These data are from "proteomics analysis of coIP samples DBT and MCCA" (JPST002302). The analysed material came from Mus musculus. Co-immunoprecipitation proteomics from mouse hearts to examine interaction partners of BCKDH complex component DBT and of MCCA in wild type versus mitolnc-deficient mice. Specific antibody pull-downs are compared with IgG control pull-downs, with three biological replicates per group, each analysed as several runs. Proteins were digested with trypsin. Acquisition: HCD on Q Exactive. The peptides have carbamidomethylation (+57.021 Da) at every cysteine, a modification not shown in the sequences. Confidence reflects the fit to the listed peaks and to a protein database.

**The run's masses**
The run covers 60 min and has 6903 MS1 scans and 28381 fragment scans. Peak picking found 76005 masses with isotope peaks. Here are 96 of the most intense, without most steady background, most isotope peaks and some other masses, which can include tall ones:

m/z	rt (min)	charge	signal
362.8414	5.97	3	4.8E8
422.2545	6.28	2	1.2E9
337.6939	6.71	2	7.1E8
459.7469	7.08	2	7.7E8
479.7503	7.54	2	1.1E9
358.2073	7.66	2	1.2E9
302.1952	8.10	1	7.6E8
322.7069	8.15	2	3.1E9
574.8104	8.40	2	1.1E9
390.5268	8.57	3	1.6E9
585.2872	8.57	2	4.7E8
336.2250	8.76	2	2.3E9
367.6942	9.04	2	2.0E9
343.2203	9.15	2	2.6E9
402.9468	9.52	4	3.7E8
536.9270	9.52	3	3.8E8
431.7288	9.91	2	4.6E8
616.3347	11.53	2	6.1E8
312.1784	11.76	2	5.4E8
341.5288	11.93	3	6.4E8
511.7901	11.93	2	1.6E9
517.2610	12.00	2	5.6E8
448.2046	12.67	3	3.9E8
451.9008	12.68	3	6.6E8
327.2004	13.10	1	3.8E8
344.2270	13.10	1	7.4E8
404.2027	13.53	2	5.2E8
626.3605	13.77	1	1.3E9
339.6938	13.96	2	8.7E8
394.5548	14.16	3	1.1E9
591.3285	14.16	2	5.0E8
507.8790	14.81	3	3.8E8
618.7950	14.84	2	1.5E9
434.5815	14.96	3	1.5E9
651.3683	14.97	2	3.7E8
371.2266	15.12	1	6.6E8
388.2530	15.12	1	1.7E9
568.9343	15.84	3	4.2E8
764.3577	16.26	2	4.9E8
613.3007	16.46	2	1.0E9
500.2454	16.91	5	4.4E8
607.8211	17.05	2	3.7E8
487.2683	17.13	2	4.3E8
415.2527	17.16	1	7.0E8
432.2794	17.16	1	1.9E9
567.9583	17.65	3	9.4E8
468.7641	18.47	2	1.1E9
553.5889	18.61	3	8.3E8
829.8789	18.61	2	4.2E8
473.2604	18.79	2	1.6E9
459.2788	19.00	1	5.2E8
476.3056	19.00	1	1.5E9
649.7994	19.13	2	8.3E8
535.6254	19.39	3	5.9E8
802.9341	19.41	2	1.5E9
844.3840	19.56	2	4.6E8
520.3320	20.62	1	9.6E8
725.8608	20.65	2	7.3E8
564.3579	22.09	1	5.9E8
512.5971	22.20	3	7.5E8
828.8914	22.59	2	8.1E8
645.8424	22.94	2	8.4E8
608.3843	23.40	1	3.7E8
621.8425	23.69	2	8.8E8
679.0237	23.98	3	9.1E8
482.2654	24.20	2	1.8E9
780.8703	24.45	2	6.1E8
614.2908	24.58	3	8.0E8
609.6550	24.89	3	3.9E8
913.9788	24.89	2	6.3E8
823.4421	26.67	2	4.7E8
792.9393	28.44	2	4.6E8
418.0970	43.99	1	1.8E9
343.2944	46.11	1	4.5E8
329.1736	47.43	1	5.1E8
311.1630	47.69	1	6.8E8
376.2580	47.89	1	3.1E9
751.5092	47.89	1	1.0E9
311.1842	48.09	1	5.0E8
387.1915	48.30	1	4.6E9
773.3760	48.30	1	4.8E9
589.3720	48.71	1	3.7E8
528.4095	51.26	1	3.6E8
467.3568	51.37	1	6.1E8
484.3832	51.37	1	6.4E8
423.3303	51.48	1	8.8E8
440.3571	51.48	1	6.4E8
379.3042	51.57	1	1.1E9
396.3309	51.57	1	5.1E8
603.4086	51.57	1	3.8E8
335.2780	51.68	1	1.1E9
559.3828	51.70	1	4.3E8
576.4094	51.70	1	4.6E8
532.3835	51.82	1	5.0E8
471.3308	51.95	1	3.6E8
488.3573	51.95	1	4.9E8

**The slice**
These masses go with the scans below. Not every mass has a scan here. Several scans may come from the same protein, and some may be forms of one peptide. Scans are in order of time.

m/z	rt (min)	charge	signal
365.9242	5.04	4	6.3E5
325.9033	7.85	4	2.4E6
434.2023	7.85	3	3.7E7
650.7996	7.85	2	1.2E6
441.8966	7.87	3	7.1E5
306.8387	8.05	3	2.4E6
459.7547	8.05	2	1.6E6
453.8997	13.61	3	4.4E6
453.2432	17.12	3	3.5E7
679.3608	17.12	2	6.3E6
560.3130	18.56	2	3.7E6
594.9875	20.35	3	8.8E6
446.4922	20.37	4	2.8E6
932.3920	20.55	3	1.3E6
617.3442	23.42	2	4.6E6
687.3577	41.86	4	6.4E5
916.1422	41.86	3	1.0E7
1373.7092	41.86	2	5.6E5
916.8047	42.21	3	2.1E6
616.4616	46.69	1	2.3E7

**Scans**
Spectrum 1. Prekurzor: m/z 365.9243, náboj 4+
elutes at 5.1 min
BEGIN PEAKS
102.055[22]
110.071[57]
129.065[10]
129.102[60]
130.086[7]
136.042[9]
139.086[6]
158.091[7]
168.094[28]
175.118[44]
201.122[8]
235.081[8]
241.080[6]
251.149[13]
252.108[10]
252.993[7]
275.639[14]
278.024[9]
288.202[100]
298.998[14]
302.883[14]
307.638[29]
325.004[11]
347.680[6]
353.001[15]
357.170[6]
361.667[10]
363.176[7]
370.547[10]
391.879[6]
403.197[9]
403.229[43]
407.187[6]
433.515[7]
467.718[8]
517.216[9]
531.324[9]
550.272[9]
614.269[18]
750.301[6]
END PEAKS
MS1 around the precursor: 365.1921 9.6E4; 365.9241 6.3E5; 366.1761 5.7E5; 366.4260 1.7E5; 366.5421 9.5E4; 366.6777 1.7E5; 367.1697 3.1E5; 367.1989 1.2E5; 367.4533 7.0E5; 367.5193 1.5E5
Likeliest peptide: KNHEEEM[Dioxidation]KDLR [strong]
Source protein: Keratin, type I cytoskeletal 10 (KRT10, P13645, Homo sapiens) (or a close relative), a common contaminant
Peak annotations: imm. E at 102.055, imm. H at 110.071, y1-NH3 at 158.091, y1 at 175.118, int NH at 252.108, y2 at 288.202, y5 2+ at 347.680, precursor-NH3 4+ at 361.667, b3-NH3 at 363.176, y6-H2O 2+ at 403.197, y3 at 403.229, y7-H2O 2+ at 467.718, y4 at 531.324, b6-NH3 at 750.301

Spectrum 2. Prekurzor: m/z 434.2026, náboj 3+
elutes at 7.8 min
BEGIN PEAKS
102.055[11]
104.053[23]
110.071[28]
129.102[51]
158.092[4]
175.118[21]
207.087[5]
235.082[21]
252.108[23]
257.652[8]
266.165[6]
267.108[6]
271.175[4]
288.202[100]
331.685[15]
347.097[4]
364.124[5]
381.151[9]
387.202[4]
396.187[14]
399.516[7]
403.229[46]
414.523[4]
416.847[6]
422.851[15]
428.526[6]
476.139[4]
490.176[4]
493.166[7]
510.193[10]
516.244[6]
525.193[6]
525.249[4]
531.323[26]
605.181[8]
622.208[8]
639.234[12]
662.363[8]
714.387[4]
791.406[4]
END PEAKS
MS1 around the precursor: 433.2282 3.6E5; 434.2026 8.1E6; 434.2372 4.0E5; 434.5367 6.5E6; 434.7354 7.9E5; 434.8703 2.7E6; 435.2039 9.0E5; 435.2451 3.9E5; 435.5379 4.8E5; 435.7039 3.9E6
Relative to scan 1, this peptide measures about 160.08 Da lighter. The peaks in common include that scan's y1, y2, y3 and y4.
Likeliest peptide: NHEEEMKDLR [very strong]
Source protein: Keratin, type I cytoskeletal 10 (KRT10, P13645, Homo sapiens) (or a close relative), a common contaminant
Peak annotations: imm. E at 102.055, imm. M at 104.053, imm. H at 110.071, y1-NH3 at 158.092, y1 at 175.118, b2-NH3 at 235.082, b2 at 252.108, y4-NH3 2+ at 257.652, y4 2+ at 266.165, int HE at 267.108, y2-NH3 at 271.175, y2 at 288.202, y5 2+ at 331.685, b3-NH3 at 364.124, b3 at 381.151, y6-H2O 2+ at 387.202, y9 3+ at 396.187, y3 at 403.229, precursor-NH3 3+ at 428.526, b4-NH3 at 493.166, b4 at 510.193, y8-H2O 2+ at 516.244, int HEEE at 525.193, y8 2+ at 525.249, y4 at 531.323, b5-NH3 at 622.208, b5 at 639.234, y5 at 662.363, y6 at 791.406

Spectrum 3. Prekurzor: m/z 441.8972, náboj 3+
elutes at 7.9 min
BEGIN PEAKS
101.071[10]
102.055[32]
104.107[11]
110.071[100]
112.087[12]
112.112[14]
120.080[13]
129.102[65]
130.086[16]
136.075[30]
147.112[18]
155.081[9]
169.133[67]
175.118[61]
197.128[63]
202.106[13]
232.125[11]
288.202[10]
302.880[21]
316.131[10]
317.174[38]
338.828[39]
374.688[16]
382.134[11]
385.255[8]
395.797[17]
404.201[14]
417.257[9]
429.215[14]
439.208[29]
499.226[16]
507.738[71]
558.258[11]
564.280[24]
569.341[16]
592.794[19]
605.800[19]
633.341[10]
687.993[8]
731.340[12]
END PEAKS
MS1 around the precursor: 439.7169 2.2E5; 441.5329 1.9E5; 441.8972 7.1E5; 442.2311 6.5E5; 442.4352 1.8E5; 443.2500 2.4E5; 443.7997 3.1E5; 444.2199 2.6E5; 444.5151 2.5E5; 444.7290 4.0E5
Likeliest peptide: [Delta:H(2)C(2)]-LGIHEDSTNRR [strong]
Source protein: Heat shock protein HSP 90-beta (Hsp90ab1, P11499)
Peak annotations: imm. E at 102.055, imm. H at 110.071, imm. R-NH3 at 112.087, a1 at 112.112, a2 at 169.133, y1 at 175.118, b2 at 197.128, y5 2+ at 317.174, y8 3+ at 338.828, y6 2+ at 374.688, int HED at 382.134, y7 2+ at 439.208, y8-NH3 2+ at 499.226, y8 2+ at 507.738, y9 2+ at 564.280, y10 2+ at 592.794, y5 at 633.341, y6-NH3 at 731.340

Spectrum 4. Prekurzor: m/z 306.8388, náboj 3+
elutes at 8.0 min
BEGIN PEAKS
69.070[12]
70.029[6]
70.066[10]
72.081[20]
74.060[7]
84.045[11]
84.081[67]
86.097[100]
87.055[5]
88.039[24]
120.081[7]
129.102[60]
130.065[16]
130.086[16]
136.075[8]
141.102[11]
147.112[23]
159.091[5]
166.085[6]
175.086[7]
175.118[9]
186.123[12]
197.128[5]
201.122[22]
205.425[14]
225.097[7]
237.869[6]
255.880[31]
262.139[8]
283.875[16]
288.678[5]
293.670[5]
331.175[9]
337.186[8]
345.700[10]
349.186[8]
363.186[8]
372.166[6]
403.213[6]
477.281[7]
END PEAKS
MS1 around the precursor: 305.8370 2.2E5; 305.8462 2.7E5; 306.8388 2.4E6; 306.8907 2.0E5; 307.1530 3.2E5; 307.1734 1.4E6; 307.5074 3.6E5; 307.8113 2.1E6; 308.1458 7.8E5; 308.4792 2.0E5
Likeliest peptide: LKQWTDK [strong]
Source protein: Dynamin-like GTPase OPA1, mitochondrial (Opa1, P58281)
Peak annotations: y1 2+ at 74.060, imm. Q-NH3 at 84.045, imm. K-NH3 at 84.081, imm. L/I at 86.097, imm. D at 88.039, y1-H2O at 129.102, y1-NH3 at 130.086, y1 at 147.112, imm. W at 159.091, y2 at 262.139, y3 at 363.186, y6 2+ at 403.213

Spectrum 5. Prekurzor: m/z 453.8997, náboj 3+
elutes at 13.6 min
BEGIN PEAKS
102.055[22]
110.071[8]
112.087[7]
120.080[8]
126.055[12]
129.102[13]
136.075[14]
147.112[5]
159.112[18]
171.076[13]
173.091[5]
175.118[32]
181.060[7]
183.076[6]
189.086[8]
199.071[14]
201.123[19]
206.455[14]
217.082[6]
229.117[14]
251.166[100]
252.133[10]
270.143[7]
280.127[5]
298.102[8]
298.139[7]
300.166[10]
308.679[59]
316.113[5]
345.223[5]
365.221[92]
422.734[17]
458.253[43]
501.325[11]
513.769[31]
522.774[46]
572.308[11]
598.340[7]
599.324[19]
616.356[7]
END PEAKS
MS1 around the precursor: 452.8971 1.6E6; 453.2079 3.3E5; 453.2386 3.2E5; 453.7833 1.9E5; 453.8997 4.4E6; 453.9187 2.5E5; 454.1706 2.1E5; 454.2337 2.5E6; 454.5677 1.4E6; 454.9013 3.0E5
Likeliest peptide: Q[Deamidated]SVEADIN[Deamidated]GLRR [very strong]
Source protein: Keratin, type I cytoskeletal 10 (KRT10, P13645, Homo sapiens) (or a close relative), a common contaminant
Peak annotations: a1 at 102.055, imm. R-NH3 at 112.087, y1 at 175.118, a2 at 189.086, b2-H2O at 199.071, int VE-CO at 201.123, b2 at 217.082, int VE at 229.117, y4 2+ at 251.166, int EAD-H2O at 298.102, b3-H2O at 298.139, y5-NH3 2+ at 300.166, y5 2+ at 308.679, int EAD at 316.113, y6 2+ at 365.221, y7 2+ at 422.734, y8 2+ at 458.253, y4 at 501.325, y9-H2O 2+ at 513.769, y9 2+ at 522.774, y10 2+ at 572.308, y5-NH3 at 599.324, y5 at 616.356

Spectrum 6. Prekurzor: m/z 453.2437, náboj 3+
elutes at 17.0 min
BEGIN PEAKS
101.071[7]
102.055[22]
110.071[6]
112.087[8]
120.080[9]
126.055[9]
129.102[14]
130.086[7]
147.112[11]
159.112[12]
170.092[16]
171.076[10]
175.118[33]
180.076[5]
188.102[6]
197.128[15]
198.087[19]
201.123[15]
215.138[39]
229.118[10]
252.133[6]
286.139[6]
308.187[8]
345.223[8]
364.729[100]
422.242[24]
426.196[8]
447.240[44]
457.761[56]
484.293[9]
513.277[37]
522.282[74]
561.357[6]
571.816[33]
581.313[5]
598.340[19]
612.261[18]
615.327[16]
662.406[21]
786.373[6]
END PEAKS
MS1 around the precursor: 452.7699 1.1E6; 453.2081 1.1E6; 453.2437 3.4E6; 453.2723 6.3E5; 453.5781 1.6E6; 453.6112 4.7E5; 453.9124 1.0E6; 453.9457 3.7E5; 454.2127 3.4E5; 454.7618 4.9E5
Likeliest peptide: QSVEADINGLRR [very strong]
Source protein: Keratin, type I cytoskeletal 10 (KRT10, P13645, Homo sapiens) (or a close relative), a common contaminant
Peak annotations: a1 at 101.071, imm. E at 102.055, imm. R-NH3 at 112.087, y1 at 175.118, a2 at 188.102, b2-H2O at 198.087, int VE-CO at 201.123, int VE at 229.118, y5 2+ at 308.187, y6 2+ at 364.729, y7 2+ at 422.242, b4-H2O at 426.196, precursor-H2O 3+ at 447.240, y8 2+ at 457.761, y4-NH3 at 484.293, y9-H2O 2+ at 513.277, y9 2+ at 522.282, y10 2+ at 571.816, y5-NH3 at 598.340, b6-H2O at 612.261, y11 2+ at 615.327

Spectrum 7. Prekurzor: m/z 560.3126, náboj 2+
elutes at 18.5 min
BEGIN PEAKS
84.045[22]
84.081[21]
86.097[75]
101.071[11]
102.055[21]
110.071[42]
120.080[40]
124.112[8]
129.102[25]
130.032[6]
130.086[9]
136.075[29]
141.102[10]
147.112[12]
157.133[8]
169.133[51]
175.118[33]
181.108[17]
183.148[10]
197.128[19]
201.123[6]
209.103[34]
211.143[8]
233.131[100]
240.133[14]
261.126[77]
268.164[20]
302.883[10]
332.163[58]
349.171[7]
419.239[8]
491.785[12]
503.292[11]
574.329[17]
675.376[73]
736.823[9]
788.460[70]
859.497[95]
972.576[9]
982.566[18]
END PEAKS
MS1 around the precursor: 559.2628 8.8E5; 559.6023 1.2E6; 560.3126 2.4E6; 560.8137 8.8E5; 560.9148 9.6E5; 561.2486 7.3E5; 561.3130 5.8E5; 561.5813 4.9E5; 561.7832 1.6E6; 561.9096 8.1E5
Likeliest peptide: M[Oxidation]LAITANTLR [very strong]
Source protein: Dynamin-like GTPase OPA1, mitochondrial (Opa1, P58281)
Peak annotations: imm. L/I at 86.097, y1 at 175.118, b2-CH4SO at 197.128, a2 at 233.131, b2 at 261.126, b3-CH4SO at 268.164, b3 at 332.163, y4 at 503.292, y5 at 574.329, y6 at 675.376, y7 at 788.460, y8 at 859.497, y9 at 972.576

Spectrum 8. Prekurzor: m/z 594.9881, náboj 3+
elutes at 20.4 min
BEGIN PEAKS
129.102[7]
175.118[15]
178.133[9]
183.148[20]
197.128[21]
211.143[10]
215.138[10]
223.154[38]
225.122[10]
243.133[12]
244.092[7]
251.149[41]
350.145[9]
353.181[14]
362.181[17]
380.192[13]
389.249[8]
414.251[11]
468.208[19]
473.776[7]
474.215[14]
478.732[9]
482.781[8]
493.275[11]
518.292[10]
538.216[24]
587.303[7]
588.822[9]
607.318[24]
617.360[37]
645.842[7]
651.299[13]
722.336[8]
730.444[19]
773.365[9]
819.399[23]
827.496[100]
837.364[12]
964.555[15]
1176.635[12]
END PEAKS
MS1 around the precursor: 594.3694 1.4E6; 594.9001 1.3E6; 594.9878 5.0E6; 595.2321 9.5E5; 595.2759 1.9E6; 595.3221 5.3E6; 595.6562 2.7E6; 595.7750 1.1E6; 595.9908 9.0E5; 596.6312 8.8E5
Likeliest peptide: HLEINPDHPIVETLR [very strong]
Source protein: Heat shock protein HSP 90-beta (Hsp90ab1, P11499)
Peak annotations: y1 at 175.118, int PI-CO at 183.148, int TL-H2O at 197.128, int PI at 211.143, int TL at 215.138, a2 at 223.154, int LE-H2O at 225.122, int LE at 243.133, b2 at 251.149, int PDH at 350.145, b3-H2O at 362.181, b3 at 380.192, y3 at 389.249, y7 2+ at 414.251, y8-H2O 2+ at 473.776, b8 2+ at 478.732, y8 2+ at 482.781, b4 at 493.275, y4 at 518.292, y10 2+ at 588.822, b5 at 607.318, y5 at 617.360, y11 2+ at 645.842, y6 at 730.444, b7 at 819.399, y7 at 827.496, y8 at 964.555, y10 at 1176.635

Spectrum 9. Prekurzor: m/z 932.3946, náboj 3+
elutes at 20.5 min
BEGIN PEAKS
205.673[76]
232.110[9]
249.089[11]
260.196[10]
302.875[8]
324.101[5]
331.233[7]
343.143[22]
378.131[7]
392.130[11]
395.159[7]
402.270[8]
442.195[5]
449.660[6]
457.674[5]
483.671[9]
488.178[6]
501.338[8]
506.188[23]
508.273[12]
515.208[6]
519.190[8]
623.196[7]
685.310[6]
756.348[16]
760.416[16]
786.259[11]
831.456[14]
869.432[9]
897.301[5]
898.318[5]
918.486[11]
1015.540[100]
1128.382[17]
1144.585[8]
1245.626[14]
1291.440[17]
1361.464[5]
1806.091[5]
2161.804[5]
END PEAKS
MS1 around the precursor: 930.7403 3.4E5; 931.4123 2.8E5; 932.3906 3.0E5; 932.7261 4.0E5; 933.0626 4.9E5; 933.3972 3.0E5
Likeliest peptide: M[Oxidation]TEQPMM[Dioxidation]CAYCVTEPSAGSDVAAIK [weak]; else M[Oxidation]TEQPM[Dioxidation]MCAYCVTEPSAGSDVAAIK [weak]
Source protein: Medium-chain specific acyl-CoA dehydrogenase, mitochondrial (Acadm, P45952)
Peak annotations (top candidate): b2 at 249.089, y2 at 260.196, int YC at 324.101, y3 at 331.233, b3 at 378.131, int PMM[Dioxidation] at 392.130, y4 at 402.270, b4-CH4SO at 442.195, b4-H2O at 488.178, y5 at 501.338, b4 at 506.188, y11 2+ at 508.273, int PSAGSD at 515.208, int PMM[Dioxidation]CA at 623.196, y8 at 760.416, int PMM[Dioxidation]CAY at 786.259, y9 at 831.456, y10 at 918.486, y11 at 1015.540, b9 at 1128.382, y12 at 1144.585, y13 at 1245.626, b10 at 1291.440, b19-H2O at 2161.804

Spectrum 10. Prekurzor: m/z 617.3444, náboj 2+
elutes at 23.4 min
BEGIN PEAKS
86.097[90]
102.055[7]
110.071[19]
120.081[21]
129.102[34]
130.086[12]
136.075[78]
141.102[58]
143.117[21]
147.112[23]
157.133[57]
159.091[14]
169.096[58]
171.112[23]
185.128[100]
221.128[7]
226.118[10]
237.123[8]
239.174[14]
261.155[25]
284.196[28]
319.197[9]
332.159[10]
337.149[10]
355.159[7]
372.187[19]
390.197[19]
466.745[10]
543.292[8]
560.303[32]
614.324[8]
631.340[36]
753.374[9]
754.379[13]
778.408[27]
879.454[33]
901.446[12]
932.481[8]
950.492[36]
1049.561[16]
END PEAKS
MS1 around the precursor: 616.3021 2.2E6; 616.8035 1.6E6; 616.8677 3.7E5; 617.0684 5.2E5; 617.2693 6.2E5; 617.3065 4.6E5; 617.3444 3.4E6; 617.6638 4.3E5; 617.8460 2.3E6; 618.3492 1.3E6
Likeliest peptide: LAVATFAGIENK [very strong]
Source protein: Electrogenic aspartate/glutamate antiporter SLC25A13, mitochondrial (Slc25a13, Q9QXX4)
Peak annotations: imm. L/I at 86.097, imm. E at 102.055, imm. F at 120.081, y1-H2O at 129.102, y1-NH3 at 130.086, int AV-CO at 143.117, y1 at 147.112, a2 at 157.133, int AV at 171.112, b2 at 185.128, y2 at 261.155, b3 at 284.196, y3-H2O at 372.187, y3 at 390.197, y9-H2O 2+ at 466.745, y5 at 560.303, y6 at 631.340, y7 at 778.408, y8 at 879.454, y9-H2O at 932.481, y9 at 950.492, y10 at 1049.561

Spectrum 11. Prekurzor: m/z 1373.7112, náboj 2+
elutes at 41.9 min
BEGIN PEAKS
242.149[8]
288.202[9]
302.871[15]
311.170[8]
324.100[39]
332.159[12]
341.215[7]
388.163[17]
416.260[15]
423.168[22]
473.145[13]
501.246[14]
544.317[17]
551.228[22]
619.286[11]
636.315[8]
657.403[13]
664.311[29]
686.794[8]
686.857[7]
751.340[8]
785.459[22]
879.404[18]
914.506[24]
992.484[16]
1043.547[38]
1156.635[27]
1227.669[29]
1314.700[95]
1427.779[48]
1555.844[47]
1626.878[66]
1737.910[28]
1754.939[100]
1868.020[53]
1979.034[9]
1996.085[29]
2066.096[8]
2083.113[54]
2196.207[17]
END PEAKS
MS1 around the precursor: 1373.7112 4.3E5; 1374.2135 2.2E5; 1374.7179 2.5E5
Likeliest peptide: YCVQLSQIQAQISALEEQLQQIR [very strong]
Source protein: Keratin, type I cytoskeletal 10 (KRT10, P13645, Homo sapiens) (or a close relative), a common contaminant
Peak annotations: int QL at 242.149, y2 at 288.202, b2 at 324.100, int VQL at 341.215, int CVQ at 388.163, y3 at 416.260, b3 at 423.168, int CVQL at 501.246, y4 at 544.317, b4 at 551.228, a5 at 636.315, y5 at 657.403, b5 at 664.311, b6 at 751.340, y6 at 785.459, b7 at 879.404, y7 at 914.506, b8 at 992.484, y8 at 1043.547, y9 at 1156.635, y10 at 1227.669, y11 at 1314.700, y12 at 1427.779, y13 at 1555.844, y14 at 1626.878, y15-NH3 at 1737.910, y15 at 1754.939, y16 at 1868.020, y17-NH3 at 1979.034, y17 at 1996.085, y18-NH3 at 2066.096, y18 at 2083.113, y19 at 2196.207

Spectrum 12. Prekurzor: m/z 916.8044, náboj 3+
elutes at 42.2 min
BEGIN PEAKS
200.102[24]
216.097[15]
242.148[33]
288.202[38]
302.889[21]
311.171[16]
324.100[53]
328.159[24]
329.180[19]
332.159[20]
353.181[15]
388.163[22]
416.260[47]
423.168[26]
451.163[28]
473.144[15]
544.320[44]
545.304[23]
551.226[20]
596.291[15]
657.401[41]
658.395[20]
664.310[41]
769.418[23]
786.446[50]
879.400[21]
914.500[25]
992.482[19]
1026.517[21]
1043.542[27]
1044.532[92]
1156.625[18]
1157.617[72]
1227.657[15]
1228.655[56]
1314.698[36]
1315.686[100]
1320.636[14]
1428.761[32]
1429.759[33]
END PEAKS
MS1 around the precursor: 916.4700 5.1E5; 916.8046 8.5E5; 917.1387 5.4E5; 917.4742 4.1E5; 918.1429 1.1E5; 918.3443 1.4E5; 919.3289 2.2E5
Likeliest peptide: YCVQLSQIQAQISALEEQ[Deamidated]LQQIR selected as M+1 [strong]
Source protein: Keratin, type I cytoskeletal 10 (KRT10, P13645, Homo sapiens) (or a close relative), a common contaminant
Peak annotations: int QA at 200.102, int SQ at 216.097, int QL at 242.148, y2 at 288.202, int QLS-H2O at 311.171, b2 at 324.100, int QAQ at 328.159, int QLS at 329.180, int CVQ at 388.163, y3 at 416.260, b3 at 423.168, y4 at 544.320, b4 at 551.226, y5 at 657.401, b5 at 664.310, y6-NH3 at 769.418, y6 at 786.446, b7 at 879.400, b8 at 992.482, y8-H2O at 1026.517, y8 at 1044.532, y9 at 1157.617, y10 at 1228.655, y11 at 1315.686, y12 at 1428.761, y12 13C at 1429.759

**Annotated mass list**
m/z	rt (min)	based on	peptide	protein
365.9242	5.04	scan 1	KNHEEEM[Dioxidation]KDLR	KRT10 of Homo sapiens (or a close relative), a contaminant
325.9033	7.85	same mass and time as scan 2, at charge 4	NHEEEMKDLR	KRT10 of Homo sapiens (or a close relative), a contaminant
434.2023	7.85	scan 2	NHEEEMKDLR	KRT10 of Homo sapiens (or a close relative), a contaminant
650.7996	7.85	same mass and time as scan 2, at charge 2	NHEEEMKDLR	KRT10 of Homo sapiens (or a close relative), a contaminant
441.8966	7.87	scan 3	[Delta:H(2)C(2)]-LGIHEDSTNRR	Hsp90ab1
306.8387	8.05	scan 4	LKQWTDK	Opa1
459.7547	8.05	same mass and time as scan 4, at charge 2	LKQWTDK	Opa1
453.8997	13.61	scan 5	Q[Deamidated]SVEADIN[Deamidated]GLRR	KRT10 of Homo sapiens (or a close relative), a contaminant
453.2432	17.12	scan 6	QSVEADINGLRR	KRT10 of Homo sapiens (or a close relative), a contaminant
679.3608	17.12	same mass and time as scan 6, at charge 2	QSVEADINGLRR	KRT10 of Homo sapiens (or a close relative), a contaminant
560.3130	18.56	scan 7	M[Oxidation]LAITANTLR	Opa1
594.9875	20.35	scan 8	HLEINPDHPIVETLR	Hsp90ab1
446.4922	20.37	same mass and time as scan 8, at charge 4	HLEINPDHPIVETLR	Hsp90ab1
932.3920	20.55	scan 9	M[Oxidation]TEQPMM[Dioxidation]CAYCVTEPSAGSDVAAIK (site uncertain)	Acadm
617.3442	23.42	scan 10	LAVATFAGIENK	Slc25a13
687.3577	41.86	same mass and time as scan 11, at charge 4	YCVQLSQIQAQISALEEQLQQIR	KRT10 of Homo sapiens (or a close relative), a contaminant
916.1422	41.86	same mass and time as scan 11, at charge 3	YCVQLSQIQAQISALEEQLQQIR	KRT10 of Homo sapiens (or a close relative), a contaminant
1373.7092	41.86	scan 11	YCVQLSQIQAQISALEEQLQQIR	KRT10 of Homo sapiens (or a close relative), a contaminant
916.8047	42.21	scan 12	YCVQLSQIQAQISALEEQ[Deamidated]LQQIR selected as M+1	KRT10 of Homo sapiens (or a close relative), a contaminant
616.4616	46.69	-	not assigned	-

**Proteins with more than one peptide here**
- Scans 1, 2, 5, 6, 11 and 12: 4 peptides of Keratin, type I cytoskeletal 10 (KRT10, P13645, Homo sapiens), a common contaminant. These scans cover residues 246-257, 285-295 and 400-422 of its 584 residues. 1 of the peptides could also come from a close relative.
- Scans 3 and 8: 2 peptides of Heat shock protein HSP 90-beta (Hsp90ab1, P11499). These scans cover residues 439-449 and 625-639 of its 724 residues.
- Scans 4 and 7: 2 peptides of Dynamin-like GTPase OPA1, mitochondrial (Opa1, P58281). These scans cover residues 657-663 and 886-895 of its 960 residues.